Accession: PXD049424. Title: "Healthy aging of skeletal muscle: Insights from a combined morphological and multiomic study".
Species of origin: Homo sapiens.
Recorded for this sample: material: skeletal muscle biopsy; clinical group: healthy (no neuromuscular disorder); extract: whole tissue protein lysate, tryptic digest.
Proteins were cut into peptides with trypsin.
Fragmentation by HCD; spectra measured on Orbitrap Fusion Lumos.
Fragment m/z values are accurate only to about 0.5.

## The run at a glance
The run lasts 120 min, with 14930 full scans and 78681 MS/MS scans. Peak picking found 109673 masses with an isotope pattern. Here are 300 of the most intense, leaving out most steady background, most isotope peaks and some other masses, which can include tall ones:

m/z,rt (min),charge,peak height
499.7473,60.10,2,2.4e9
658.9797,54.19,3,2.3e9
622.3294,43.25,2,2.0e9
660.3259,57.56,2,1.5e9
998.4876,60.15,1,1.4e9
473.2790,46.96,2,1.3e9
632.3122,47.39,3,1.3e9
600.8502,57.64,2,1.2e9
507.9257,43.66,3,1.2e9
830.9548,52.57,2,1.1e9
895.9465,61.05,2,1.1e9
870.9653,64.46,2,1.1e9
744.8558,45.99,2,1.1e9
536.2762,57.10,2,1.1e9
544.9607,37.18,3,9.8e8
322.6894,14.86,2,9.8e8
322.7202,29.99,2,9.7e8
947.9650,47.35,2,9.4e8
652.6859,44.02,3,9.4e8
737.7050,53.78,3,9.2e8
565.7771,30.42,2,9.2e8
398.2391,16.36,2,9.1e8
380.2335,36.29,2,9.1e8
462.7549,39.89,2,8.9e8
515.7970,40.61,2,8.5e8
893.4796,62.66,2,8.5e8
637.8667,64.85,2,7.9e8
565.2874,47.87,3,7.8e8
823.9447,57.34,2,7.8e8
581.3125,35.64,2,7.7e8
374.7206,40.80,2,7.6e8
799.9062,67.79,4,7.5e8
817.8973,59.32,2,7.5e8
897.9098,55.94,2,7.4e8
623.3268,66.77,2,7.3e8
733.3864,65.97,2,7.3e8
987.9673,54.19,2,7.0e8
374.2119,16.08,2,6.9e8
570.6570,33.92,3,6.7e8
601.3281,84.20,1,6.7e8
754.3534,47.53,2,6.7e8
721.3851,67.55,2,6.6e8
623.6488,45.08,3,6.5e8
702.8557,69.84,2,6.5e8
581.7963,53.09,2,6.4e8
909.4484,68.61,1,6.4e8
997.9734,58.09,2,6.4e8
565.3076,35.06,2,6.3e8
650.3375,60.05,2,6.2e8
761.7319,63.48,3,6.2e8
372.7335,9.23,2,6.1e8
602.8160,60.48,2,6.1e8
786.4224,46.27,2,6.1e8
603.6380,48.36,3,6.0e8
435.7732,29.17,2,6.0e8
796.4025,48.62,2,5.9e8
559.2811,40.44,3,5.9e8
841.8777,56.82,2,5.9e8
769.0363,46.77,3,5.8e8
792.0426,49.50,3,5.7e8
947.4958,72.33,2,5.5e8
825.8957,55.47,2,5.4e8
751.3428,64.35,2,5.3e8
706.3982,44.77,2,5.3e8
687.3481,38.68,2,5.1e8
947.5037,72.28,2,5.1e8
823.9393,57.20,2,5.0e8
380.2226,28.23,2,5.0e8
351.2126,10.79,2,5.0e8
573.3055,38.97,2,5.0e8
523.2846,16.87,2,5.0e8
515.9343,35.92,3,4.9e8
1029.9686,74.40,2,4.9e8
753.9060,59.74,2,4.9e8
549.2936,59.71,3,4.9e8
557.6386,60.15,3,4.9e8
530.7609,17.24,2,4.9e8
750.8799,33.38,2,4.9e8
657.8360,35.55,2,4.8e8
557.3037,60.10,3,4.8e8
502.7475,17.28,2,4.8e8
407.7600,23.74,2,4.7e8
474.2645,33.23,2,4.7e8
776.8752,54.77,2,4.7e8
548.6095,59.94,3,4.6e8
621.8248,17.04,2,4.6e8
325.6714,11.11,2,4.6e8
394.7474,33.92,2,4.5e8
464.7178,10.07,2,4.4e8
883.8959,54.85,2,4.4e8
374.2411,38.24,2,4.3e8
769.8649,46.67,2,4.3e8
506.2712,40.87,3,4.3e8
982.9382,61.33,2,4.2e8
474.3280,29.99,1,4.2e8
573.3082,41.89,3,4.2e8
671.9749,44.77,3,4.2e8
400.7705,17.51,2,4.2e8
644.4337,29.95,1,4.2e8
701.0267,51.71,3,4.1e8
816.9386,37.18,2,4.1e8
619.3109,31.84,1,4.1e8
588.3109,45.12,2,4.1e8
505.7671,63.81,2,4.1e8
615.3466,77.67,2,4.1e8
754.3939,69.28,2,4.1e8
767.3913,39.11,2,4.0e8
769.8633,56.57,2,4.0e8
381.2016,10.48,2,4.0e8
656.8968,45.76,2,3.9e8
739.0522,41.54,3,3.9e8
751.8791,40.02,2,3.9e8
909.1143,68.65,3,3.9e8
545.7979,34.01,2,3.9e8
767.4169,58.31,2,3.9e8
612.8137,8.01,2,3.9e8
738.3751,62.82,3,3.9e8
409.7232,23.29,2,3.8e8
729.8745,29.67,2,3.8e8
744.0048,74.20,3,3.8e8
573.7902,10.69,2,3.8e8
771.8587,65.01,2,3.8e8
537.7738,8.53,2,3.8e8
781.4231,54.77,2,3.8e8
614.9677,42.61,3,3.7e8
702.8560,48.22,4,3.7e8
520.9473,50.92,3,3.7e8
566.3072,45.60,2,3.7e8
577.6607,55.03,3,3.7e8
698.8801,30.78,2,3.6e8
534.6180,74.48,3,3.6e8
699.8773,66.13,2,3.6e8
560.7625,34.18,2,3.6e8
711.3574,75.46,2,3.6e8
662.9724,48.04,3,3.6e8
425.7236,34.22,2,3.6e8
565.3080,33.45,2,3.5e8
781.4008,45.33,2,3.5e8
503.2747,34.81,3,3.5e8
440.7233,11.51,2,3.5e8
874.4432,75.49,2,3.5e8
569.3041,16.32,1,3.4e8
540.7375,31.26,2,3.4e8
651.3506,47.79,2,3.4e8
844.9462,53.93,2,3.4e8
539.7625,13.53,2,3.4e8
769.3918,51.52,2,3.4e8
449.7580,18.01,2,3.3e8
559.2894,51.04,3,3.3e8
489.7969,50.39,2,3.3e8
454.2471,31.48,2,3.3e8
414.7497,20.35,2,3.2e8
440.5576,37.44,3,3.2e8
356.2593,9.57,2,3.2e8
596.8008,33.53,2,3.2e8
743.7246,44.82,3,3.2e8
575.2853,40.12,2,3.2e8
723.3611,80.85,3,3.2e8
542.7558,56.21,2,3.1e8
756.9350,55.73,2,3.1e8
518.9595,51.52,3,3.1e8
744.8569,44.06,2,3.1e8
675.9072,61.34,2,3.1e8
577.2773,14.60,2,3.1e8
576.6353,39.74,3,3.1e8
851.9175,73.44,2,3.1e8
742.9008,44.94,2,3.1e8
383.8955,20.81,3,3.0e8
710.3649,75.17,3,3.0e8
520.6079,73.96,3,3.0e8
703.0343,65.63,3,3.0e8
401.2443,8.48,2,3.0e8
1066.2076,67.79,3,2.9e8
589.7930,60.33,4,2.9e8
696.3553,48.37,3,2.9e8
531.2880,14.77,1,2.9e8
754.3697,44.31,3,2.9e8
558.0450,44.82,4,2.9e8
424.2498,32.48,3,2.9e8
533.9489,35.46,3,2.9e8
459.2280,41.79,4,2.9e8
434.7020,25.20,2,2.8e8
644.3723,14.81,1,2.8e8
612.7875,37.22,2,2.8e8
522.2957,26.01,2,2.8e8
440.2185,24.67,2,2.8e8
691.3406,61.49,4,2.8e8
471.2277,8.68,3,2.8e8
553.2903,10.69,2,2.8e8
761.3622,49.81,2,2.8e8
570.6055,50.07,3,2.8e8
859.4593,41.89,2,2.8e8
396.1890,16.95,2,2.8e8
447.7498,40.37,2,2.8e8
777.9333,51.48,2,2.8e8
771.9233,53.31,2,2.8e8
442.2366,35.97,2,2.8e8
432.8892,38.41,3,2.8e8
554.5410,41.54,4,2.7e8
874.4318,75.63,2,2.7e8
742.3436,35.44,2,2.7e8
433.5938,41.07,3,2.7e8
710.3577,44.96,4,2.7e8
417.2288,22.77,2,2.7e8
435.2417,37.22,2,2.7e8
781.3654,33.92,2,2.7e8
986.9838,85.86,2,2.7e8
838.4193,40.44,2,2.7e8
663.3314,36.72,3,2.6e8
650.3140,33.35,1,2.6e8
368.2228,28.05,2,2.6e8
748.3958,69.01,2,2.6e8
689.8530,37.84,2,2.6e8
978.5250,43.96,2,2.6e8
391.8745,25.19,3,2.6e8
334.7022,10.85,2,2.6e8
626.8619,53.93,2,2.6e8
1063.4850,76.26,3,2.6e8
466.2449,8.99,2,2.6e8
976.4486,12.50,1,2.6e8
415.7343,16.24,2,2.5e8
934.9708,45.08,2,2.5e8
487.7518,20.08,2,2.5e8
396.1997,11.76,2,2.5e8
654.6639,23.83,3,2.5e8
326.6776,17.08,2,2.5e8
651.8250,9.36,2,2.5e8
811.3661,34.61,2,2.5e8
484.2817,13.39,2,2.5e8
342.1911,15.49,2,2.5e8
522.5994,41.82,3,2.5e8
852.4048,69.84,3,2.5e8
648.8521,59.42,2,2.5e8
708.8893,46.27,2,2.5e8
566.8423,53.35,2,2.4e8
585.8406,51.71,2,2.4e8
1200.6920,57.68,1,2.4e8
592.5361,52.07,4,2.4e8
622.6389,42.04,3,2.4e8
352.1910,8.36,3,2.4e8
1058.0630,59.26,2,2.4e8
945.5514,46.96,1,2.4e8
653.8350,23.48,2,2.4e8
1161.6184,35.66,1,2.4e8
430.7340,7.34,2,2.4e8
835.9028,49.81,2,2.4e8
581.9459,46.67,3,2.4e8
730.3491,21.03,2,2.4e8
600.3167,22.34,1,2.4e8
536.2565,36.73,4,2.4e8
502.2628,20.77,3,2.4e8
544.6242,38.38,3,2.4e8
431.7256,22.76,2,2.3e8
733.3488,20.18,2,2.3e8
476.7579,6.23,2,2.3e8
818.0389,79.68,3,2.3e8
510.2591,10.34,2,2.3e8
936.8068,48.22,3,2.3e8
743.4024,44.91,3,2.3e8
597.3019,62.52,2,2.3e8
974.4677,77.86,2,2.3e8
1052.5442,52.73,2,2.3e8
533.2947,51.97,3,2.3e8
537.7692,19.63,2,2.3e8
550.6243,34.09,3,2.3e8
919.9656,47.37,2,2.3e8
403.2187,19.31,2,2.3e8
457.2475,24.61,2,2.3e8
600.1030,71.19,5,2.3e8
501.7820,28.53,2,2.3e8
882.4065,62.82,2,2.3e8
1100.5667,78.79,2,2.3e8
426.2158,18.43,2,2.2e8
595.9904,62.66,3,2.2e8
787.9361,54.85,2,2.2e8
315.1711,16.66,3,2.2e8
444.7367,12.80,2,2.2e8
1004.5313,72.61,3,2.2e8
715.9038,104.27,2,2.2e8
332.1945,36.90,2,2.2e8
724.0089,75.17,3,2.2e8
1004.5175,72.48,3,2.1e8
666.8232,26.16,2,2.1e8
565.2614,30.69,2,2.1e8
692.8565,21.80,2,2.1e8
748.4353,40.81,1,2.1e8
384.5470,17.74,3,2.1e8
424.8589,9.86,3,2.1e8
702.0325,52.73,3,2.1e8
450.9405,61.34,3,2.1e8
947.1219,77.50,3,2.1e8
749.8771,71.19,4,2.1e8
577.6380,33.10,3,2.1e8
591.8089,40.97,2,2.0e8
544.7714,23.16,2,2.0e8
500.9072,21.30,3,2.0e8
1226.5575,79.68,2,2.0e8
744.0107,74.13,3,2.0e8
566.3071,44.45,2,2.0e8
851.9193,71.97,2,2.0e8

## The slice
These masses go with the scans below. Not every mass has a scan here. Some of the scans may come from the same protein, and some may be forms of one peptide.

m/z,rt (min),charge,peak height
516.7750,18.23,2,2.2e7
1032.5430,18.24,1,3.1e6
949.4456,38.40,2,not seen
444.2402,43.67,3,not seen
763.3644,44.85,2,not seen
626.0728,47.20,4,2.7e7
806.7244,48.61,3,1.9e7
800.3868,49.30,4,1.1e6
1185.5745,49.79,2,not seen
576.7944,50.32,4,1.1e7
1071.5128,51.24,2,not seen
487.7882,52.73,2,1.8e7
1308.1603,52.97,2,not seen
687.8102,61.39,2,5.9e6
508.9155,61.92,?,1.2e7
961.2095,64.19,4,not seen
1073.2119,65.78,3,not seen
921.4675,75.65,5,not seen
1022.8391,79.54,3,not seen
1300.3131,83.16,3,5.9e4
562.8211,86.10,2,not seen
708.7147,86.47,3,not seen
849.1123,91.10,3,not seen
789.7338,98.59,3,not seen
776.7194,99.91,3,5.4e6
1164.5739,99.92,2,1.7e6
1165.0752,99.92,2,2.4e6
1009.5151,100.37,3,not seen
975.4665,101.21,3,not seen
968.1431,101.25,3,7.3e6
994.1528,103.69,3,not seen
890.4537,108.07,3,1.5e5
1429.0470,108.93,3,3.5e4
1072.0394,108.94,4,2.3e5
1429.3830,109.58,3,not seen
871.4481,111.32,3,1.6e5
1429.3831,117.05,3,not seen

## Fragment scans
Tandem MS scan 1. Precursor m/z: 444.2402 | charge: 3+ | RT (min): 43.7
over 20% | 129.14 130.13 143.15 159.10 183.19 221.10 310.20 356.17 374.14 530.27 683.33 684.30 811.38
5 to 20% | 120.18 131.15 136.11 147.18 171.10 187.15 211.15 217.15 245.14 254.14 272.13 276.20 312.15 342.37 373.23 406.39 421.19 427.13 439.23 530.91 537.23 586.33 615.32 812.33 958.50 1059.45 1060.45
Fragment ions: 147.18 [y(1) +K], 310.20 [y(2) +Y], 439.23 [y(3) +E], 586.33 [y(4) +F], 683.33 [y(5) +P], 342.37 [y(5)²⁺], 811.38 [y(6) +K], 406.39 [y(6)²⁺], 958.50 [y(7) +F], 1059.45 [y(8) +T], 530.27 [y(8)²⁺], 615.32 [y(10)²⁺ +GI], 159.10 [b(2) +TG], 272.13 [b(3) +I], 187.15 [b(4)²⁺ +T], 129.14 [y(1)-H2O], 421.19 [y(3)-H2O], 254.14 [b(3)-H2O], 373.23 [b(4) or b(7)²⁺], 120.18 [imm F], 136.11 [imm Y], 684.30 [y(5) M+1], 812.33 [y(6) M+1], 1060.45 [y(8) M+1]
Peptide candidates:
1) TGITFKPFEYK (prob. 99%)
From: Myosin-binding protein C, fast-type (MYBPC2, Q14324)

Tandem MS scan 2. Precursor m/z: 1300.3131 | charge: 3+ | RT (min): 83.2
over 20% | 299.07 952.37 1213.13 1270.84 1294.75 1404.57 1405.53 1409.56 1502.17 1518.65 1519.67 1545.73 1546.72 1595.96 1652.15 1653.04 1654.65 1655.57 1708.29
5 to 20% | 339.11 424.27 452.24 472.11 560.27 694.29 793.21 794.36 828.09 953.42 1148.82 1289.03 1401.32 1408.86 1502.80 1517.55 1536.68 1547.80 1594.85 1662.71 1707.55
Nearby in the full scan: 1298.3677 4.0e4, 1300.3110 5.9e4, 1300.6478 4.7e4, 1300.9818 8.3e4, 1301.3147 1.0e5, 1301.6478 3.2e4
Fragment ions: 560.27 [y(4)], 1404.57 [y(12)], 1517.55 [y(13) +L], 1654.65 [y(14) +H], 828.09 [y(14)²⁺], 1148.82 [y(21)²⁺], 1408.86 [y(25)²⁺], 1502.17 [y(26)²⁺ +W], 1545.73 [y(27)²⁺ +S], 1594.85 [y(28)²⁺ +V], 1652.15 [y(29)²⁺ +N], 299.07 [b(3) +QAV], 472.11 [y(3)-NH3], 339.11 [b(4)-NH3], 452.24 [b(5)-NH3], 694.29 [b(7)-NH3], 1662.71 [a(15)], 1536.68 [y(27)-NH3²⁺ or y(27)-H2O²⁺], 1405.53 [y(12) M+1], 1655.57 [y(14) M+1]
Peptide candidates:
1) QAVGIQNVSWNYDQSAVVATLHLSEATENNVAWQR (prob. 90%)
From: Ubiquinone biosynthesis monooxygenase COQ6, mitochondrial (COQ6, Q9Y2Z9)

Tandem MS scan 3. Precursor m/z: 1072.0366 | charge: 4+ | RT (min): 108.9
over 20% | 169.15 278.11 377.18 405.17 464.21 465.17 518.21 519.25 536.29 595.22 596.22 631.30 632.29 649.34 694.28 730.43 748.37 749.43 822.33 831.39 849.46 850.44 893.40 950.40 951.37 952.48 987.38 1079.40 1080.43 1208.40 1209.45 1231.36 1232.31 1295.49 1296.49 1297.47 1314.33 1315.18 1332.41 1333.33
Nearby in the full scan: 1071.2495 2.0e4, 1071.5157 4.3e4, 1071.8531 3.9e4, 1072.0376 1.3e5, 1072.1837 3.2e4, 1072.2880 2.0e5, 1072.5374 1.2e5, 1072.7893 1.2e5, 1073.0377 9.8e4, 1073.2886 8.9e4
Fragment ions: 278.11 [y(2) +MK], 464.21 [y(3) +W], 595.22 [y(4) +M], 694.28 [y(5) +V], 822.33 [y(6) +Q], 893.40 [y(7) +A], 950.40 [y(8) +G], 1079.40 [y(9) +E], 1208.40 [y(10) +E], 1295.49 [y(11) +S], 1314.33 [y(23)²⁺], 536.29 [b(5)], 649.34 [b(6) +I], 748.37 [b(7) +V], 849.46 [b(8) +T], 1231.36 [b(22)²⁺], 1296.49 [b(23)²⁺ +M], 1332.41 [b(24)²⁺ +A], 405.17 [b(4)-H2O], 518.21 [b(5)-H2O], 631.30 [b(6)-H2O], 730.43 [b(7)-H2O], 831.39 [b(8)-H2O], 465.17 [y(3) M+1], 519.25 [b(5)-H2O M+1], 596.22 [y(4) M+1], 632.29 [b(6)-H2O M+1], 749.43 [b(7) M+1], 850.44 [b(8) M+1], 951.37 [y(8) M+1], 1080.43 [y(9) M+1], 1209.45 [y(10) M+1]
Peptide candidates:
1) EPPVLIVTPLEDQQVFVGDRVEMAVEVSEEGAQVMWMK (prob. 99%)
From: Myosin-binding protein C, fast-type (MYBPC2, Q14324)

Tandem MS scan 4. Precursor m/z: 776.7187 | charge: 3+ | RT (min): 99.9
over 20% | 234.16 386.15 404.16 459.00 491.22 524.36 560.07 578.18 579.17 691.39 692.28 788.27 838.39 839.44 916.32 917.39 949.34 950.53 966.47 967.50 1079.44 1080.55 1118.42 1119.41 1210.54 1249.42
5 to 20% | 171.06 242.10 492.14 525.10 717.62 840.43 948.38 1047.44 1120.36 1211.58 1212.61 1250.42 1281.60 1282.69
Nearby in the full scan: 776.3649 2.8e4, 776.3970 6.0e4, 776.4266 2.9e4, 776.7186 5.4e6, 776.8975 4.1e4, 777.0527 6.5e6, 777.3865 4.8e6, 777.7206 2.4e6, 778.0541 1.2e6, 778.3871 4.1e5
Fragment ions: 234.16 [y(2) +SK], 404.16 [y(4) +GL], 491.22 [y(5) +S], 578.18 [y(6) +S], 691.39 [y(7) +I], 838.39 [y(8) +F], 966.47 [y(9) +Q], 1210.54 [y(11) +ML], 1281.60 [y(12) +A], 171.06 [b(2) +VA], 788.27 [b(8)], 916.32 [b(9) +Q], 1047.44 [b(10) +M], 1118.42 [b(11) +A], 560.07 [b(11)²⁺], 1249.42 [b(12) +M], 386.15 [y(4)-H2O], 948.38 [y(9)-H2O], 1079.44 [y(10) or y(20)²⁺], 492.14 [y(5) M+1], 579.17 [y(6) M+1], 692.28 [y(7) M+1], 839.44 [y(8) M+1], 917.39 [b(9) M+1], 1119.41 [b(11) M+1], 1211.58 [y(11) M+1], 1250.42 [b(12) M+1], 1282.69 [y(12) M+1]
Peptide candidates:
1) VAMQDATAQMAMLQFISSGLSK (prob. 99%)
From: Aconitate hydratase, mitochondrial (ACO2, Q99798)

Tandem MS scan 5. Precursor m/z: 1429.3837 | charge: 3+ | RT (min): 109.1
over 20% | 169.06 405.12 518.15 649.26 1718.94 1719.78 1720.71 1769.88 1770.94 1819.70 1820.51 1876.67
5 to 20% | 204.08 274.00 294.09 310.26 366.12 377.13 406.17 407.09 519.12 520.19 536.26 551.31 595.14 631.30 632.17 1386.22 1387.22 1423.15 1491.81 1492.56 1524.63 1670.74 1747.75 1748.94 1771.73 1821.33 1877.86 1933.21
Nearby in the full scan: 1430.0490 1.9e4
Fragment ions: 595.14 [y(4)], 1524.63 [y(13)], 1492.56 [y(26)²⁺], 1670.74 [y(29)²⁺ +LED], 1719.78 [y(30)²⁺ +P], 1769.88 [y(31)²⁺ +T], 1819.70 [y(32)²⁺ +V], 1386.22 [y(37)³⁺], 536.26 [b(5)], 649.26 [b(6) +I], 405.12 [b(4)-H2O], 518.15 [b(5)-H2O], 631.30 [b(6)-H2O], 406.17 [b(4)-H2O M+1], 519.12 [b(5)-H2O M+1]
Peptide candidates:
1) EPPVLIVTPLEDQQVFVGDRVEMAVEVSEEGAQ(+0.98)VMWMK (prob. 15%)
2) EPPVLIVTPLEDQQVFVGDRVEMAVEVSEEGAQVMWMK as its M+1 isotope (prob. 10%)
3) something else (prob. 75%)
From: Myosin-binding protein C, fast-type (MYBPC2, Q14324), if the peptide is right

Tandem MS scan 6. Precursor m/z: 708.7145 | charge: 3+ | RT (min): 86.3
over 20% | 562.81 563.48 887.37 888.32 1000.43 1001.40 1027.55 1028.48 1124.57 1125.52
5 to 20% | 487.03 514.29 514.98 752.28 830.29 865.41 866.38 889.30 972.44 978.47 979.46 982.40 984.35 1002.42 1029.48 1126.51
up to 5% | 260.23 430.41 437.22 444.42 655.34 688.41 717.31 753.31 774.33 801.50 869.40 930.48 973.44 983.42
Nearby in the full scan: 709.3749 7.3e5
Fragment ions: 260.23 [y(2) +LK], 688.41 [y(5) +WEL], 801.50 [y(6) +I], 930.48 [y(7) +E], 1027.55 [y(8) +P], 514.29 [y(8)²⁺], 1124.57 [y(9) +P], 562.81 [y(9)²⁺], 487.03 [b(4)], 717.31 [b(6) +DD], 830.29 [b(7) +L], 887.37 [b(8) +G], 1000.43 [b(9) +I], 869.40 [b(8)-H2O], 982.40 [b(9)-H2O], 888.32 [b(8) M+1], 1001.40 [b(9) M+1], 1028.48 [y(8) M+1], 1125.52 [y(9) M+1]
Peptide candidates:
1) KKDDDDLGIPPEIWELLK (prob. 99%)
From: Myosin-binding protein C, fast-type (MYBPC2, Q14324)

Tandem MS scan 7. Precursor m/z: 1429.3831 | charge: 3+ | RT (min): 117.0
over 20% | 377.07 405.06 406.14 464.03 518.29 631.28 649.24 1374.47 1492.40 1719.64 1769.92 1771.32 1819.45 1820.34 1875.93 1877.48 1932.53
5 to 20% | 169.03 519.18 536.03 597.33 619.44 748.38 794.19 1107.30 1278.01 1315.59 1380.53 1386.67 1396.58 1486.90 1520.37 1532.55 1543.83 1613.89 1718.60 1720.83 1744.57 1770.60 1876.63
Fragment ions: 464.03 [y(3) +WMK], 794.19 [y(21)³⁺], 1492.40 [y(26)²⁺], 1613.89 [y(28)²⁺ +ED], 1719.64 [y(30)²⁺ +PL], 1769.92 [y(31)²⁺ +T], 1819.45 [y(32)²⁺ +V], 1875.93 [y(33)²⁺ +I], 1932.53 [y(34)²⁺ +L], 536.03 [b(5)], 649.24 [b(6) +I], 748.38 [b(7) +V], 405.06 [b(4)-H2O], 518.29 [b(5)-H2O], 631.28 [b(6)-H2O], 519.18 [b(5)-H2O M+1]
Peptide candidates:
1) EPPVLIVTPLEDQ(+0.98)QVFVGDRVEMAVEVSEEGAQVMWMK (prob. 20%)
2) EPPVLIVTPLEDQQ(+0.98)VFVGDRVEMAVEVSEEGAQVMWMK (prob. 20%)
3) EPPVLIVTPLEDQQVFVGDRVEMAVEVSEEGAQ(+0.98)VMWMK (prob. 15%)
4) something else (prob. 45%)
From: Myosin-binding protein C, fast-type (MYBPC2, Q14324), if the peptide is right

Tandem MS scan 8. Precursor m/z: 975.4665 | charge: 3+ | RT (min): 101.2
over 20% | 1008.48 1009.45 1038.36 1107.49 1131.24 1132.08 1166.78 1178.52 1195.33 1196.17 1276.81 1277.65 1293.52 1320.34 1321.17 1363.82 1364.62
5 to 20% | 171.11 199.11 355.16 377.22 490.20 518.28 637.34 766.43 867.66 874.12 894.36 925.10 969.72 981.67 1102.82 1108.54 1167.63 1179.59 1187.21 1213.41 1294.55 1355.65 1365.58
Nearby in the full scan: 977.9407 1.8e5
Fragment ions: 377.22 [y(3) +TTR], 490.20 [y(4) +L], 637.34 [y(5) +F], 766.43 [y(6) +E], 894.36 [y(7) +Q], 1008.48 [y(8) +N], 1107.49 [y(9) +V], 1178.52 [y(10) +A], 1293.52 [y(11) +D], 1364.62 [y(12) +A], 925.10 [y(16)²⁺], 981.67 [y(17)²⁺ +L], 1038.36 [y(18)²⁺ +L], 1102.82 [y(19)²⁺ +E], 1131.24 [y(20)²⁺ +G], 1166.78 [y(21)²⁺ +A], 1195.33 [y(22)²⁺ +G], 1276.81 [y(23)²⁺ +Y], 1320.34 [y(24)²⁺ +S], 1363.82 [y(25)²⁺ +S], 199.11 [b(2) +TP], 1213.41 [b(12)], 874.12 [b(17)²⁺], 355.16 [b(4)-H2O], 171.11 [a(2)], 969.72 [precursor-H2O³⁺], 1009.45 [y(8) M+1], 1108.54 [y(9) M+1], 1179.59 [y(10) M+1], 1294.55 [y(11) M+1], 1365.58 [y(12) M+1]
Peptide candidates:
1) TPSSYGAGELLDFSLADAVNQEFLTTR, carrying a sodium ion in place of a proton (+21.982 Da) at an undetermined site (prob. 90%)
From: Desmin (DES, P17661)

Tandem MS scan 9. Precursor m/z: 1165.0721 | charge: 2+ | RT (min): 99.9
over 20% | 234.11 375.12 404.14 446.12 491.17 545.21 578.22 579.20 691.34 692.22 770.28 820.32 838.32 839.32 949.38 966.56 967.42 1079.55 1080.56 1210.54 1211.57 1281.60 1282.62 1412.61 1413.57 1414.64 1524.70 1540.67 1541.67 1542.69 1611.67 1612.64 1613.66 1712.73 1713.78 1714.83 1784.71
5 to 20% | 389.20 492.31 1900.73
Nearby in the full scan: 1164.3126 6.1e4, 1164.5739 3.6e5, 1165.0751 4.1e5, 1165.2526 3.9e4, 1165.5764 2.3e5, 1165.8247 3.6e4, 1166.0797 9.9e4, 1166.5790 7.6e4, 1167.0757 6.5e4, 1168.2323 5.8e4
Fragment ions: 234.11 [y(2) +SK], 404.14 [y(4) +GL], 491.17 [y(5) +S], 578.22 [y(6) +S], 691.34 [y(7) +I], 838.32 [y(8) +F], 966.56 [y(9) +Q], 1079.55 [y(10) +L], 1210.54 [y(11) +M], 1281.60 [y(12) +A], 1412.61 [y(13) +M], 1540.67 [y(14) +Q], 1611.67 [y(15) +A], 1712.73 [y(16) +T], 545.21 [b(5)], 820.32 [y(8)-H2O], 949.38 [y(9)-NH3], 770.28 [b(8)-H2O], 579.20 [y(6) M+1], 839.32 [y(8) M+1], 1080.56 [y(10) M+1], 1612.64 [y(15) M+1], 1713.78 [y(16) M+1]
Peptide candidates:
1) VAMQDATAQMAMLQFISSGLSK as its M+1 isotope (prob. 60%)
2) VAMQDATAQMAMLQ(+0.98)FISSGLSK (prob. 20%)
3) VAMQDATAQ(+0.98)MAMLQFISSGLSK (prob. 10%)
4) something else (prob. 10%)
From: Aconitate hydratase, mitochondrial (ACO2, Q99798)

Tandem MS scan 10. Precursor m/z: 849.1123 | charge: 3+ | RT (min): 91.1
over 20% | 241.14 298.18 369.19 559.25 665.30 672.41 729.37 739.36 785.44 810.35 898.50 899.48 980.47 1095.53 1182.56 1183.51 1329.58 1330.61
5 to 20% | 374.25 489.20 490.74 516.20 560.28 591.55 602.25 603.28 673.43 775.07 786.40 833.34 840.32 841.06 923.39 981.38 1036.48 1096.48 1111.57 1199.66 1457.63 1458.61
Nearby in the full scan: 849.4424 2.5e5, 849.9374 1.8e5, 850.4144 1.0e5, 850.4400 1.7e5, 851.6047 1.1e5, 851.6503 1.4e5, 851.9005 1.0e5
Fragment ions: 559.25 [y(5)], 672.41 [y(6) +I], 785.44 [y(7) +I], 898.50 [y(8) +L], 1199.66 [y(11) +SN(+0.98)V], 923.39 [y(18)²⁺], 980.47 [y(19)²⁺ +D], 775.07 [b(16)²⁺], 1095.53 [y(10)-NH3], 1182.56 [y(11)-NH3], 899.48 [y(8) M+1], 1096.48 [y(10)-NH3 M+1], 1183.51 [y(11)-NH3 M+1]
Peptide candidates:
1) VATAQDDITGDGTTSN(+0.98)VLIIGELLK (prob. 45%)
2) VATAQ(+0.98)DDITGDGTTSNVLIIGELLK (prob. 20%)
3) something else (prob. 35%)
From: T-complex protein 1 subunit zeta (CCT6A, P40227), if the peptide is right

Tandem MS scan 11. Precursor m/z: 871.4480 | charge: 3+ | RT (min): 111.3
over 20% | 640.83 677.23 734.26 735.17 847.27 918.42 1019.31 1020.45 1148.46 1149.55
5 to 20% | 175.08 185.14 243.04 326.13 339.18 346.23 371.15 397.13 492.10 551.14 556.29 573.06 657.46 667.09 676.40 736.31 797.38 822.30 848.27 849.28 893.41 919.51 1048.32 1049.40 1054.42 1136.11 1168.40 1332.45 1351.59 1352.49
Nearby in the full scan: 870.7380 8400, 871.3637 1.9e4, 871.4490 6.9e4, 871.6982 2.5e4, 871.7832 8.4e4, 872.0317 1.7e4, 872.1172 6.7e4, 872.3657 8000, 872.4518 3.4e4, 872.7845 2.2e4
Fragment ions: 175.08 [y(1) +R], 492.10 [y(4) +CVD], 677.23 [y(6) +GQ], 339.18 [y(6)²⁺], 734.26 [y(7) +G], 847.27 [y(8) +L], 918.42 [y(9) +A], 1019.31 [y(10) +T], 1148.46 [y(11) +E], 1332.45 [y(13) +AL], 556.29 [b(5)], 797.38 [b(7) +QL], 1054.42 [b(9) +QE], 640.83 [b(11)²⁺ +LL], 1351.59 [b(12) +A], 676.40 [b(12)²⁺], 371.15 [y(3)-H2O], 735.17 [y(7) M+1], 848.27 [y(8) M+1], 919.51 [y(9) M+1], 1020.45 [y(10) M+1], 1352.49 [b(12) M+1]
Peptide candidates:
1) EDTPIQLQELLALETALGGQCVDR (prob. 99%)
From: Telethonin (TCAP, O15273)

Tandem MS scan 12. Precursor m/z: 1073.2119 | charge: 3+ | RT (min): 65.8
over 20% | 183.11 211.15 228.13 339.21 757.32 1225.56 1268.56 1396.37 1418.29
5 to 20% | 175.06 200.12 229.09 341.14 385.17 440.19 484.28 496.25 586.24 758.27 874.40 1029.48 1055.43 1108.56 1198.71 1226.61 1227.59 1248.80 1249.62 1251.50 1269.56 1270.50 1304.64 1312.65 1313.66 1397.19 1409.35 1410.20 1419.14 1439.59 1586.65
Fragment ions: 385.17 [y(3) +HTK], 484.28 [y(4) +V], 757.32 [y(7) +GSE], 586.24 [y(10)²⁺ +EQ(+0.98)R], 1268.56 [y(11) +P], 228.13 [b(2) +IN], 341.14 [b(3) +L], 1251.50 [y(11)-NH3], 1439.59 [y(13)-NH3], 211.15 [b(2)-NH3], 200.12 [a(2)], 758.27 [y(7) M+1]
Peptide candidates:
1) INLPIQTYSALNFRETSPEQ(+0.98)RGSEVHTK as its M+1 isotope (prob. 55%)
2) INLPIQTYSALN(+0.98)FRETSPEQRGSEVHTK as its M+1 isotope (prob. 25%)
3) INLPIQ(+0.98)TYSALNFRETSPEQRGSEVHTK as its M+1 isotope (prob. 5%)
4) something else (prob. 15%)
From: Desmin (DES, P17661)

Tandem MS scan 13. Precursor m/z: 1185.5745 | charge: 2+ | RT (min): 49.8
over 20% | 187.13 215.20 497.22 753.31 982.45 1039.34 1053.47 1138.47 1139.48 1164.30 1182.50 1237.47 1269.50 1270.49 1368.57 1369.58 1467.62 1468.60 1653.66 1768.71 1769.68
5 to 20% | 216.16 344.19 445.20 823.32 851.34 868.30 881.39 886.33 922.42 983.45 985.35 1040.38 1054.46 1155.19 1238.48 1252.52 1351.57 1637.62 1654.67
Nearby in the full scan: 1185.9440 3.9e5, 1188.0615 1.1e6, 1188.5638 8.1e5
Fragment ions: 497.22 [y(4)], 753.31 [y(6) +QQ], 881.39 [y(7) +Q], 982.45 [y(8) +T], 1053.47 [y(9) +A], 1182.50 [y(10) +E], 1269.50 [y(11) +S], 1368.57 [y(12) +V], 1467.62 [y(13) +V], 1653.66 [y(15) +GE], 1768.71 [y(16) +D], 215.20 [b(2) +TI], 344.19 [b(3) +E], 445.20 [b(4) +T], 1252.52 [y(11)-NH3], 1351.57 [y(12)-NH3], 886.33 [b(8)-NH3], 985.35 [b(9)-NH3], 187.13 [a(2)], 983.45 [y(8) M+1], 1054.46 [y(9) M+1], 1270.49 [y(11) M+1], 1369.58 [y(12) M+1], 1468.60 [y(13) M+1], 1654.67 [y(15) M+1], 1769.68 [y(16) M+1]
Peptide candidates:
1) TIETR(+0.98)DGEVVSEATQQQHEVL (prob. 99%)
From: Desmin (DES, P17661)

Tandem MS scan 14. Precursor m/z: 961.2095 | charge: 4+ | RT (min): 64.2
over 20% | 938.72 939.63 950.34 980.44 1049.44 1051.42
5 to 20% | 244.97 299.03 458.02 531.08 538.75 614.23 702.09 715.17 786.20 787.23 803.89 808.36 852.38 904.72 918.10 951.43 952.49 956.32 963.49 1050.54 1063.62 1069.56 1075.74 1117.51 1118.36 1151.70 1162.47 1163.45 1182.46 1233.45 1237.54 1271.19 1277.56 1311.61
Fragment ions: -
Peptide candidates: unassigned

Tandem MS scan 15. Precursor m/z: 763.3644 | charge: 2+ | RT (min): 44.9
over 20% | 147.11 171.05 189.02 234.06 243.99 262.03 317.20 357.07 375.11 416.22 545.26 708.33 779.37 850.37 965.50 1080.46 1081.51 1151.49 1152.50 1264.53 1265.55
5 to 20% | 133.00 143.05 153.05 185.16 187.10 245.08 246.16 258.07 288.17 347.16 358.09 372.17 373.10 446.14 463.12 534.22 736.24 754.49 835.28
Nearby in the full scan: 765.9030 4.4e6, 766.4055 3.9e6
Fragment ions: 147.11 [y(1) +K], 246.16 [y(2) +V], 317.20 [y(3) +A], 416.22 [y(4) +V], 545.26 [y(5) +E], 708.33 [y(6) +Y], 779.37 [y(7) +A], 850.37 [y(8) +A], 965.50 [y(9) +D], 1080.46 [y(10) +D], 1151.49 [y(11) +A], 1264.53 [y(12) +L], 262.03 [b(2) +C(+57.02)T], 375.11 [b(3) +L], 446.14 [b(4) +A], 243.99 [b(2)-H2O], 357.07 [b(3)-H2O], 133.00 [a(1)], 234.06 [a(2)], 347.16 [a(3)], 754.49 [precursor-H2O²⁺], 358.09 [b(3)-H2O M+1], 1081.51 [y(10) M+1], 1152.50 [y(11) M+1], 1265.55 [y(12) M+1]
Peptide candidates:
1) C(+57.02)TLADDAAYEVAVK (prob. 99%)
From: Myosin-binding protein C, fast-type (MYBPC2, Q14324)

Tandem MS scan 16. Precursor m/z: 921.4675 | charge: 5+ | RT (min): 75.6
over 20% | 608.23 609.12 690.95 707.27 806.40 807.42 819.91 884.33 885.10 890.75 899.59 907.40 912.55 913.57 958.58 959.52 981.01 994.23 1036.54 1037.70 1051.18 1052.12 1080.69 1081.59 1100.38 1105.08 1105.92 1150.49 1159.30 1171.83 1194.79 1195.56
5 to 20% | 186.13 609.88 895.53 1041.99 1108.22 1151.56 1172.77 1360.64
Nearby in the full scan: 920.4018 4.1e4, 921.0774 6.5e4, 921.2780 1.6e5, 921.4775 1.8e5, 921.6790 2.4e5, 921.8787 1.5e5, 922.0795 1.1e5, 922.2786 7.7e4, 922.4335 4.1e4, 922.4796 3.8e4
Fragment ions: -
Peptide candidates: no peptide assigned

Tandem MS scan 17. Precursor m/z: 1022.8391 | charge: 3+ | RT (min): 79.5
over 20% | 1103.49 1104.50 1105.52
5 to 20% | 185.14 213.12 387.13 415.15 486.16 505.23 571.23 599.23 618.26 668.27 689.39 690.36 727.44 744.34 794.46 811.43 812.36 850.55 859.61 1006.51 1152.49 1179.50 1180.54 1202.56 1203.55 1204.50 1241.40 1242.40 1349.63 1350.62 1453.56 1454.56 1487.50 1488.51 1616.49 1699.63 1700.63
Fragment ions: 505.23 [y(5)], 618.26 [y(6) +L], 689.39 [y(7) +A], 1006.51 [y(10) +D(-18.01)GY], 1103.49 [y(11) +P], 1202.56 [y(12) +V], 1349.63 [y(13) +F], 213.12 [b(2) +LV], 811.43 [b(7)], 1152.49 [b(10) +PED], 1453.56 [b(13) +EGD], 727.44 [b(13)²⁺], 859.61 [b(15)²⁺ +YT], 794.46 [b(7)-NH3], 1699.63 [b(15)-H2O], 850.55 [b(15)-H2O²⁺], 185.14 [a(2)], 812.36 [b(7) M+1], 1104.50 [y(11) M+1], 1203.55 [y(12) M+1], 1350.62 [y(13) M+1], 1454.56 [b(13) M+1], 1700.63 [b(15)-H2O M+1]
Peptide candidates:
1) LVIDDVRPEDEGDYTFVPD(-18.01)GYALSLSAK (prob. 35%)
2) something else (prob. 65%)
From: Myosin-binding protein C, fast-type (MYBPC2, Q14324), if the peptide is right

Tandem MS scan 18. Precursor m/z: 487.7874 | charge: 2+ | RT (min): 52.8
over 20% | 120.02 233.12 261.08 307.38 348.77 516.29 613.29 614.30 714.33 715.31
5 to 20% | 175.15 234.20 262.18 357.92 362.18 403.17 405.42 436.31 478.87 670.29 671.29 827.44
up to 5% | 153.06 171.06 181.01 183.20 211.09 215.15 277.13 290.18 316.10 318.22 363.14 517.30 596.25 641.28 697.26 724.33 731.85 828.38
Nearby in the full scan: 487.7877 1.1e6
Fragment ions: 175.15 [y(1) +R], 290.18 [y(2) +D], 403.17 [y(3) +I], 516.29 [y(4) +L], 613.29 [y(5) +P], 307.38 [y(5)²⁺], 714.33 [y(6) +T], 357.92 [y(6)²⁺], 827.44 [y(7) +L], 261.08 [b(2) +FL], 362.18 [b(3) +T], 596.25 [y(5)-NH3], 697.26 [y(6)-NH3], 348.77 [y(6)-H2O²⁺], 405.42 [y(7)-H2O²⁺], 233.12 [a(2)], 478.87 [precursor-H2O²⁺], 517.30 [y(4) M+1], 614.30 [y(5) M+1], 715.31 [y(6) M+1]
Peptide candidates:
1) FLTPLIDR (prob. 99%)
From: Myosin-binding protein C, fast-type (MYBPC2, Q14324)

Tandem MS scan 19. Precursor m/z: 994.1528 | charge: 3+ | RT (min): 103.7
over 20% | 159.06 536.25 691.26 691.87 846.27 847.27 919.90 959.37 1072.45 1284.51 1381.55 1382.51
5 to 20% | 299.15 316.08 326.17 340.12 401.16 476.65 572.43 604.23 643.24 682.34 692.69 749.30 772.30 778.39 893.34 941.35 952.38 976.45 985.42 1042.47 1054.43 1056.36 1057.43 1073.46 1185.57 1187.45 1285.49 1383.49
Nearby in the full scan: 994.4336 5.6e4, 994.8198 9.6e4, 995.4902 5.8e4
Fragment ions: 340.12 [y(3) +TGY], 536.25 [y(5) +PV], 778.39 [y(8) +GGK], 893.34 [y(9) +D], 1056.36 [y(10) +Y], 1187.45 [y(11) +M], 1284.51 [y(12) +P], 1381.55 [y(13) +P], 691.26 [y(13)²⁺], 401.16 [b(4)], 959.37 [b(9)], 1072.45 [b(10) +I], 1185.57 [b(11) +L], 682.34 [y(13)-H2O²⁺], 941.35 [b(9)-H2O], 1054.43 [b(10)-H2O], 643.24 [y(12)²⁺ or b(12)²⁺], 159.06 [imm W], 1057.43 [y(10) M+1], 1073.46 [b(10) M+1], 1285.49 [y(12) M+1], 1382.51 [y(13) M+1]
Peptide candidates:
1) ITSVGEDWAILVWEPPMYDGGKPVTGY (prob. 99%)
From: Myosin-binding protein C, fast-type (MYBPC2, Q14324)

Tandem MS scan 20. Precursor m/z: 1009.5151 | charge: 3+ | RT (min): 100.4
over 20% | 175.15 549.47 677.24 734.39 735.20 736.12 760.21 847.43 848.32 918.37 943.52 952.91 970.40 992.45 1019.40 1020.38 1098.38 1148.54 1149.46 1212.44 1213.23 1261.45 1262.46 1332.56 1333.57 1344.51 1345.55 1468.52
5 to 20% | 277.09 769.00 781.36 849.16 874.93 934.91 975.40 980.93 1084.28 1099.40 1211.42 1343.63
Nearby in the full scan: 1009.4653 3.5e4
Compared with scan 11, this peptide measures about 414.20 Da heavier. Recurring here: that scan's y(1), y(6), y(7), y(8), y(9), y(10), y(11) and y(13). Moved by the same mass: scan 11's b(5) to 970.40 (b(8) here), b(7) to 1211.42 (b(10) here), b(9) to 1468.52 (b(12) here).
Fragment ions: 175.15 [y(1) +R], 677.24 [y(6)], 734.39 [y(7) +G], 847.43 [y(8) +L], 918.37 [y(9) +A], 1019.40 [y(10) +T], 1148.54 [y(11) +E], 1261.45 [y(12) +L], 1332.56 [y(13) +A], 760.21 [b(6)], 970.40 [b(8) +PI], 1098.38 [b(9) +Q], 1211.42 [b(10) +L], 1468.52 [b(12) +QE], 874.93 [b(15)-NH3²⁺ or b(15)-H2O²⁺], 848.32 [y(8) M+1], 1020.38 [y(10) M+1], 1099.40 [b(9) M+1], 1149.46 [y(11) M+1], 1262.46 [y(12) M+1], 1333.57 [y(13) M+1]
Peptide candidates:
1) EEREDTPIQLQELLALETALGGQCVDR (prob. 99%)
From: Telethonin (TCAP, O15273)

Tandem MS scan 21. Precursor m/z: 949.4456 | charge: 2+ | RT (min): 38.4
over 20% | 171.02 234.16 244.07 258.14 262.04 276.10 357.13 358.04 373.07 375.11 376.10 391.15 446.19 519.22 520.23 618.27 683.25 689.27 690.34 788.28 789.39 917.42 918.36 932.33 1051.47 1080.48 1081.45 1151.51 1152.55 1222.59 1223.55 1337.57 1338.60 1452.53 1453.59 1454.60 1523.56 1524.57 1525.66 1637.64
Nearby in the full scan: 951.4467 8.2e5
Compared with scan 15, this peptide measures about 372.16 Da heavier. Recurring here: scan 15's b(2), b(3) and b(4). Shifted by that mass: scan 15's y(1) to 519.22 (y(4) here), y(2) to 618.27 (y(5) here), y(3) to 689.27 (y(6) here), y(4) to 788.28 (y(7) here), y(5) to 917.42 (y(8) here).
Fragment ions: 276.10 [y(2) +EK], 391.15 [y(3) +D], 519.22 [y(4) +K], 618.27 [y(5) +V], 689.27 [y(6) +A], 788.28 [y(7) +V], 917.42 [y(8) +E], 1080.48 [y(9) +Y], 1151.51 [y(10) +A], 1222.59 [y(11) +A], 1337.57 [y(12) +D], 1452.53 [y(13) +D], 1523.56 [y(14) +A], 262.04 [b(2) +C(+57.02)T], 375.11 [b(3) +L], 446.19 [b(4) +A], 258.14 [y(2)-H2O], 244.07 [b(2)-H2O], 357.13 [b(3)-H2O], 234.16 [a(2)], 358.04 [b(3)-H2O M+1], 376.10 [b(3) M+1], 520.23 [y(4) M+1], 690.34 [y(6) M+1], 789.39 [y(7) M+1]
Peptide candidates:
1) C(+57.02)TLADDAAYEVAVKDEK (prob. 99%)
From: Myosin-binding protein C, fast-type (MYBPC2, Q14324)

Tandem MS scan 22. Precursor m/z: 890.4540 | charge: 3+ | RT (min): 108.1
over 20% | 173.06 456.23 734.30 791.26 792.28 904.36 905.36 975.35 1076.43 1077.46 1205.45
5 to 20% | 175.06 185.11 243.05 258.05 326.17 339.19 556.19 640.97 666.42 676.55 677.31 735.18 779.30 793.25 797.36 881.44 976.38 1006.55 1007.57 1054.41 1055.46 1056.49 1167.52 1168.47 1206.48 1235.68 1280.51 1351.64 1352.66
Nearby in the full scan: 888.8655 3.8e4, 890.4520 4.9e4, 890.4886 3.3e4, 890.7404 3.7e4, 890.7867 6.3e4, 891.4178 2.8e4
Against scan 11, this peptide measures about 57.02 Da heavier. Recurring here: scan 11's b(5), b(7), b(9), b(11)²⁺, b(12), b(12)²⁺ and y(1). Moved by the same mass: scan 11's y(6) to 734.30, y(7) to 791.26, y(8) to 904.36, y(9) to 975.35, y(10) to 1076.43.
Fragment ions: 175.06 [y(1) +R], 339.19 [y(5)²⁺], 734.30 [y(6) +G], 791.26 [y(7) +G], 904.36 [y(8) +L], 975.35 [y(9) +A], 1076.43 [y(10) +T], 1205.45 [y(11) +E], 556.19 [b(5)], 797.36 [b(7) +QL], 1054.41 [b(9) +QE], 1167.52 [b(10) +L], 1280.51 [b(11) +L], 640.97 [b(11)²⁺], 1351.64 [b(12) +A], 676.55 [b(12)²⁺], 779.30 [b(7)-H2O], 735.18 [y(6) M+1], 792.28 [y(7) M+1], 905.36 [y(8) M+1], 976.38 [y(9) M+1], 1055.46 [b(9) M+1], 1077.46 [y(10) M+1], 1168.47 [b(10) M+1], 1206.48 [y(11) M+1], 1352.66 [b(12) M+1]
Peptide candidates:
1) EDTPIQLQELLALETALGGQC(+57.02)VDR (prob. 99%)
From: Telethonin (TCAP, O15273)

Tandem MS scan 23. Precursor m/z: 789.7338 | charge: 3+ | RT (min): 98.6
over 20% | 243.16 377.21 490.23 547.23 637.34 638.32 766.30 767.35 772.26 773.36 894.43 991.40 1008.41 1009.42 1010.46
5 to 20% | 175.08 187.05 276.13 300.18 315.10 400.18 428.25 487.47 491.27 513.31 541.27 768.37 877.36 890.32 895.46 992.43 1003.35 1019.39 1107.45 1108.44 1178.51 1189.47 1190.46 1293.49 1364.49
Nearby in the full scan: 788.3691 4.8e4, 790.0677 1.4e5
Against scan 8, the neutral mass is about 557.20 Da lighter. The peaks in common include that scan's y(4), y(5), y(6), y(7), y(8), y(9), y(10) and y(11).
Fragment ions: 175.08 [y(1) +R], 276.13 [y(2) +T], 377.21 [y(3) +T], 490.23 [y(4) +L], 637.34 [y(5) +F], 766.30 [y(6) +E], 894.43 [y(7) +Q], 1008.41 [y(8) +N], 1107.45 [y(9) +V], 1178.51 [y(10) +A], 1293.49 [y(11) +D], 315.10 [b(4)], 428.25 [b(5) +L], 541.27 [b(6) +L], 890.32 [b(9) +DFS], 1003.35 [b(10) +L], 1189.47 [b(12) +AD], 877.36 [y(7)-NH3], 991.40 [y(8)-NH3], 400.18 [a(5)], 513.31 [a(6)], 491.27 [y(4) M+1], 638.32 [y(5) M+1], 767.35 [y(6) M+1], 895.46 [y(7) M+1], 992.43 [y(8)-NH3 M+1], 1009.42 [y(8) M+1], 1190.46 [b(12) M+1]
Peptide candidates:
1) GAGELLDFSLADAVNQEFLTTR (prob. 99%)
From: Desmin (DES, P17661)

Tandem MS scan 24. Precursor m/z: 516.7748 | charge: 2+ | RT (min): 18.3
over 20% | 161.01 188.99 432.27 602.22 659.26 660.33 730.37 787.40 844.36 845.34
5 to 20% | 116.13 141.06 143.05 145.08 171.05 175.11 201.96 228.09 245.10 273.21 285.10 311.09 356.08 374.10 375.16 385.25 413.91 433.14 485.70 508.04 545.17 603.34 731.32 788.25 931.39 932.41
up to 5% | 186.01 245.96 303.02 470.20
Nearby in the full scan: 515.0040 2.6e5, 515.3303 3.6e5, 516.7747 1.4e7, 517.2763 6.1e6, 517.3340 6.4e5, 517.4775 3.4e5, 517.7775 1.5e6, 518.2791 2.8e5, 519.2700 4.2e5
Fragment ions: 175.11 [y(1) +R], 375.16 [y(3) +SL], 432.27 [y(4) +G], 545.17 [y(5) +L], 602.22 [y(6) +G], 659.26 [y(7) +G], 730.37 [y(8) +A], 787.40 [y(9) +G], 844.36 [y(10) +G], 931.39 [y(11) +S], 188.99 [b(2) +TS], 303.02 [b(4) +GG], 374.10 [b(5) +A], 385.25 [y(9)-H2O²⁺], 171.05 [b(2)-H2O], 228.09 [b(3)-H2O], 285.10 [b(4)-H2O], 356.08 [b(5)-H2O], 470.20 [b(7)-H2O], 161.01 [a(2)], 433.14 [y(4) M+1], 603.34 [y(6) M+1], 660.33 [y(7) M+1], 731.32 [y(8) M+1], 788.25 [y(9) M+1], 845.34 [y(10) M+1], 932.41 [y(11) M+1]
Peptide candidates:
1) TSGGAGGLGSLR (prob. 99%)
From: Desmin (DES, P17661)

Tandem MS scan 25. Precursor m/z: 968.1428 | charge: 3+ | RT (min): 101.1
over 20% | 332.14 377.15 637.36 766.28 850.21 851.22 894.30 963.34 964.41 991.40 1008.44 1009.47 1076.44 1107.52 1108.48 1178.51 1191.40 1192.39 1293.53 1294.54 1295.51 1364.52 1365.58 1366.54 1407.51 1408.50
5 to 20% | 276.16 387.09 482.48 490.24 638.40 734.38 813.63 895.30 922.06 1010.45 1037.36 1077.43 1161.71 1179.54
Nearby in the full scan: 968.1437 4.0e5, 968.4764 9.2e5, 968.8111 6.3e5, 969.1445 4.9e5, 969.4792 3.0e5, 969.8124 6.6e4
Compared with scan 8, the neutral mass is about 21.97 Da lighter. Shared peaks include scan 8's y(4), y(5), y(6), y(7), y(8), y(9), y(10) and y(11). Shifted by that mass: that scan's b(12) to 1191.40.
Fragment ions: 276.16 [y(2) +TR], 377.15 [y(3) +T], 490.24 [y(4) +L], 637.36 [y(5) +F], 766.28 [y(6) +E], 894.30 [y(7) +Q], 1008.44 [y(8) +N], 1107.52 [y(9) +V], 1178.51 [y(10) +A], 1293.53 [y(11) +D], 850.21 [b(9)], 963.34 [b(10) +L], 1076.44 [b(11) +L], 1191.40 [b(12) +D], 991.40 [y(8)-NH3], 1407.51 [b(14)-H2O], 1364.52 [y(12) or b(26)²⁺], 638.40 [y(5) M+1], 895.30 [y(7) M+1], 964.41 [b(10) M+1], 1009.47 [y(8) M+1], 1077.43 [b(11) M+1], 1108.48 [y(9) M+1], 1179.54 [y(10) M+1], 1192.39 [b(12) M+1], 1294.54 [y(11) M+1], 1408.50 [b(14)-H2O M+1]
Peptide candidates:
1) TPSSYGAGELLDFSLADAVNQEFLTTR (prob. 99%)
From: Desmin (DES, P17661)

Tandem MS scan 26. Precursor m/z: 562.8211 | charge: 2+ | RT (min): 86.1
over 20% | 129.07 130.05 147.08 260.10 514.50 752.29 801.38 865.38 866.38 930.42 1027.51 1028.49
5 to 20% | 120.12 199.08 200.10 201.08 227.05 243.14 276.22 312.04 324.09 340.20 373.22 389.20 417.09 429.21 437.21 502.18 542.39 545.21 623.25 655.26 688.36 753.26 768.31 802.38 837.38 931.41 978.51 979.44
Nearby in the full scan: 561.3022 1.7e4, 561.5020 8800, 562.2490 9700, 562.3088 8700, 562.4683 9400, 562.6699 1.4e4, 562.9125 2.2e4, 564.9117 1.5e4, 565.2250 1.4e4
Compared with scan 6, this peptide measures about 999.49 Da lighter. The peaks in common include scan 6's y(2), y(5), y(6), y(7), y(8) and y(8)²⁺.
Fragment ions: 147.08 [y(1) +K], 260.10 [y(2) +L], 373.22 [y(3) +L], 502.18 [y(4) +E], 688.36 [y(5) +W], 801.38 [y(6) +I], 930.42 [y(7) +E], 1027.51 [y(8) +P], 514.50 [y(8)²⁺], 324.09 [b(3) +PPE], 437.21 [b(4) +I], 623.25 [b(5) +W], 752.29 [b(6) +E], 865.38 [b(7) +L], 978.51 [b(8) +L], 129.07 [y(1)-H2O], 243.14 [y(2)-NH3], 837.38 [a(7)], 753.26 [b(6) M+1], 802.38 [y(6) M+1], 866.38 [b(7) M+1], 931.41 [y(7) M+1], 979.44 [b(8) M+1], 1028.49 [y(8) M+1]
Peptide candidates:
1) PPEIWELLK (prob. 99%)
From: Myosin-binding protein C, fast-type (MYBPC2, Q14324)

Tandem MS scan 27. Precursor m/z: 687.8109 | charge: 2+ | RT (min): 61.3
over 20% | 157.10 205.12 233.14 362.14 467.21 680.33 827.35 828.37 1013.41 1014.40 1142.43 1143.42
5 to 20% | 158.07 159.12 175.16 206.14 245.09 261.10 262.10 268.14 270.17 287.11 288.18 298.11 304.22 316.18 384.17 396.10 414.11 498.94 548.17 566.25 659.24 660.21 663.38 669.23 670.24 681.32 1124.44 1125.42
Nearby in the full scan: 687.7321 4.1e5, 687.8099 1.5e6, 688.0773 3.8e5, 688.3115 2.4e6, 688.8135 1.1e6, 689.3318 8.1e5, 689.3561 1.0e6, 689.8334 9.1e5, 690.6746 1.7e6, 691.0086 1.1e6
Fragment ions: 175.16 [y(1) +R], 304.22 [y(2) +E], 467.21 [y(3) +Y], 566.25 [y(4) +V], 680.33 [y(5) +N], 827.35 [y(6) +F], 414.11 [y(6)²⁺], 1013.41 [y(7) +W], 1142.43 [y(8) +E], 233.14 [b(2) +TM], 362.14 [b(3) +E], 548.17 [b(4) +W], 157.10 [y(1)-H2O], 287.11 [y(2)-NH3], 663.38 [y(5)-NH3], 1124.44 [y(8)-H2O], 205.12 [a(2)], 159.12 [imm W], 681.32 [y(5) M+1], 828.37 [y(6) M+1], 1014.40 [y(7) M+1], 1125.42 [y(8)-H2O M+1], 1143.42 [y(8) M+1]
Peptide candidates:
1) TMEWFNVYER (prob. 99%)
From: Myosin-binding protein C, fast-type (MYBPC2, Q14324)

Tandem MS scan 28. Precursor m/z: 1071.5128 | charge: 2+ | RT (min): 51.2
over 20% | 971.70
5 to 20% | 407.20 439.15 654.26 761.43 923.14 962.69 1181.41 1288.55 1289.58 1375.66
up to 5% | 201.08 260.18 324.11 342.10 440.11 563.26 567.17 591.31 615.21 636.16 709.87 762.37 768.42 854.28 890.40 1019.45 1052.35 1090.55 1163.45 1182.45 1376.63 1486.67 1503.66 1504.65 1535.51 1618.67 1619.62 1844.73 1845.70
Fragment ions: 260.18 [y(2) +LK], 407.20 [y(3) +F], 563.26 [y(5) +GV], 761.43 [y(7) +PT], 890.40 [y(8) +E], 1019.45 [y(9) +E], 1090.55 [y(10) +A], 1288.55 [y(12) +PT], 1375.66 [y(13) +S], 1503.66 [y(14) +Q], 1844.73 [y(17) +PED], 971.70 [y(18)²⁺ +P], 201.08 [b(2) +EA], 854.28 [b(8)], 1052.35 [b(10) +PT], 1486.67 [y(14)-NH3], 762.37 [y(7) M+1], 1289.58 [y(12) M+1], 1376.63 [y(13) M+1], 1504.65 [y(14) M+1], 1845.70 [y(17) M+1]
Peptide candidates:
1) EAPPEDQSPTAEEPTGVFLK (prob. 99%)
From: Myosin-binding protein C, fast-type (MYBPC2, Q14324)

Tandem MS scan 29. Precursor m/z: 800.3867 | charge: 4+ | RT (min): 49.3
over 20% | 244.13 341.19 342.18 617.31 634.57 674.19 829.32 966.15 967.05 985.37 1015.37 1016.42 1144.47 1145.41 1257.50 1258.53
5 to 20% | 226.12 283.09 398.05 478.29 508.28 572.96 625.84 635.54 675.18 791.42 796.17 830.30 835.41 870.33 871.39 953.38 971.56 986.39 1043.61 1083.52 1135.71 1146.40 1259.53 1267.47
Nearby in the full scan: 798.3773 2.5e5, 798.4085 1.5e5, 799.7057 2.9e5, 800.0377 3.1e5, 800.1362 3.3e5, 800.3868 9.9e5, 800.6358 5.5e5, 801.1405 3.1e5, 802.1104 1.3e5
Fragment ions: 244.13 [y(2) +PK], 341.19 [y(3) +P], 478.29 [y(4) +H], 870.33 [y(7) +TYQ], 985.37 [y(8) +D], 1267.47 [y(11) +PGQ], 634.57 [y(11)²⁺], 617.31 [b(5)], 829.32 [b(7) +PD], 1015.37 [b(9) +AD], 508.28 [b(9)²⁺], 1144.47 [b(10) +E], 1257.50 [b(11) +L], 835.41 [b(15)²⁺], 966.15 [b(17)²⁺ +FD], 953.38 [b(25)³⁺], 226.12 [y(2)-H2O], 572.96 [b(10)²⁺ or y(15)³⁺], 986.39 [y(8) M+1], 1145.41 [b(10) M+1]
Peptide candidates:
1) FRLEAPDADELPKGEFDPGQDTYQHPPK as its M+1 isotope (prob. 85%)
2) something else (prob. 15%)
From: Aconitate hydratase, mitochondrial (ACO2, Q99798)

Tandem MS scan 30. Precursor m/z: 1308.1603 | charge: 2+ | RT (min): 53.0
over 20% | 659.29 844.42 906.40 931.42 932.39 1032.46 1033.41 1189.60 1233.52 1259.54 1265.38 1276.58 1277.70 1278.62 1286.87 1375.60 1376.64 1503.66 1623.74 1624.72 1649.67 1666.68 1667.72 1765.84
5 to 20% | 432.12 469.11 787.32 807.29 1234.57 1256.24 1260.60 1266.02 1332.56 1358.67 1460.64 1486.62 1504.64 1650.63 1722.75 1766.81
Fragment ions: 432.12 [y(4)], 659.29 [y(7) +GGL], 787.32 [y(9) +GA], 844.42 [y(10) +G], 931.42 [y(11) +S], 1032.46 [y(12) +T], 1503.66 [y(16)], 1666.68 [y(17) +Y], 1765.84 [y(18) +V], 1486.62 [y(16)-NH3], 1649.67 [y(17)-NH3], 932.39 [y(11) M+1], 1033.41 [y(12) M+1], 1504.64 [y(16) M+1], 1650.63 [y(17)-NH3 M+1], 1667.72 [y(17) M+1], 1766.81 [y(18) M+1]
Peptide candidates:
1) GSSSSVTSRVYQ(+0.98)VSRTSGGAGGLGSLR as its M+1 isotope (prob. 85%)
2) GSSSSVTSRVYQVSRTSGGAGGLGSLR as its M+2 isotope (prob. 5%)
From: Desmin (DES, P17661)

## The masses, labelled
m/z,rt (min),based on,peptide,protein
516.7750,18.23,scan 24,TSGGAGGLGSLR,DES
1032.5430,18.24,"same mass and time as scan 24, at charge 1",TSGGAGGLGSLR,DES
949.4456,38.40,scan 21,C(+57.02)TLADDAAYEVAVKDEK,MYBPC2
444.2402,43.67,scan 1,TGITFKPFEYK,MYBPC2
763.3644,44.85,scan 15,C(+57.02)TLADDAAYEVAVK,MYBPC2
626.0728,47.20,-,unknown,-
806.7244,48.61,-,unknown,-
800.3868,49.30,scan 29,FRLEAPDADELPKGEFDPGQDTYQHPPK as its M+1 isotope,ACO2
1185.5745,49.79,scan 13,TIETR(+0.98)DGEVVSEATQQQHEVL,DES
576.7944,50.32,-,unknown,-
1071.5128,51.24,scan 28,EAPPEDQSPTAEEPTGVFLK,MYBPC2
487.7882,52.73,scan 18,FLTPLIDR,MYBPC2
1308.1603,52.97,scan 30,GSSSSVTSRVYQ(+0.98)VSRTSGGAGGLGSLR as its M+1 isotope,DES
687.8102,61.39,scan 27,TMEWFNVYER,MYBPC2
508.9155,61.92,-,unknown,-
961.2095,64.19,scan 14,unknown,-
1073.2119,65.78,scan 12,INLPIQTYSALNFRETSPEQ(+0.98)RGSEVHTK as its M+1 isotope (uncertain),DES
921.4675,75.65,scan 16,unknown,-
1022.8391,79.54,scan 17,LVIDDVRPEDEGDYTFVPD(-18.01)GYALSLSAK (only a guess),"MYBPC2, if the peptide is right"
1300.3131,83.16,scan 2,QAVGIQNVSWNYDQSAVVATLHLSEATENNVAWQR,COQ6
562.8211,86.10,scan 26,PPEIWELLK,MYBPC2
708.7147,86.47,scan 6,KKDDDDLGIPPEIWELLK,MYBPC2
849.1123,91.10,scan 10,VATAQDDITGDGTTSN(+0.98)VLIIGELLK (only a guess),"CCT6A, if the peptide is right"
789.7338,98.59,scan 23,GAGELLDFSLADAVNQEFLTTR,DES
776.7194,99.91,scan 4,VAMQDATAQMAMLQFISSGLSK,ACO2
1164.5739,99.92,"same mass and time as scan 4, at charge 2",VAMQDATAQMAMLQFISSGLSK,ACO2
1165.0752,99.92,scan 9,VAMQDATAQMAMLQFISSGLSK as its M+1 isotope (modification uncertain),ACO2
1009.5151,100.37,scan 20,EEREDTPIQLQELLALETALGGQCVDR,TCAP
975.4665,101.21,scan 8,TPSSYGAGELLDFSLADAVNQEFLTTR with a sodium ion in place of a proton (+21.982 Da); the site is not settled,DES
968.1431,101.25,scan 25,TPSSYGAGELLDFSLADAVNQEFLTTR,DES
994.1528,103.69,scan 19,ITSVGEDWAILVWEPPMYDGGKPVTGY,MYBPC2
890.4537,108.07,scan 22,EDTPIQLQELLALETALGGQC(+57.02)VDR,TCAP
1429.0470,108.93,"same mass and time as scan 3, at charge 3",EPPVLIVTPLEDQQVFVGDRVEMAVEVSEEGAQVMWMK,MYBPC2
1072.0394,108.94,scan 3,EPPVLIVTPLEDQQVFVGDRVEMAVEVSEEGAQVMWMK,MYBPC2
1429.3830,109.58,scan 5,EPPVLIVTPLEDQQVFVGDRVEMAVEVSEEGAQ(+0.98)VMWMK (only a guess),"MYBPC2, if the peptide is right"
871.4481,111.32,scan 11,EDTPIQLQELLALETALGGQCVDR,TCAP
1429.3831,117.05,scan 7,EPPVLIVTPLEDQ(+0.98)QVFVGDRVEMAVEVSEEGAQVMWMK (only a guess),"MYBPC2, if the peptide is right"

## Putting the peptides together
- Scans 1, 3, 6, 15, 18, 19, 21, 26, 27 and 28: 10 peptides of Myosin-binding protein C, fast-type (MYBPC2, Q14324). These scans cover residues 37-56, 202-219, 318-334, 343-380, 647-673, 976-985, 1030-1040 and 1050-1057 of its 1141 residues. Scans 5, 7 and 17 may belong here too.
- Scans 4, 9 and 29: 2 peptides of Aconitate hydratase, mitochondrial (ACO2, Q99798). These scans cover residues 96-117 and 522-549 of its 780 residues.
- Scans 8, 12, 13, 23, 24, 25 and 30: 6 peptides of Desmin (DES, P17661). These scans cover residues 44-70, 79-105, 416-443 and 450-470 of its 470 residues.
- Scans 11, 20 and 22: 2 peptides of Telethonin (TCAP, O15273). These scans cover residues 104-130 of its 167 residues.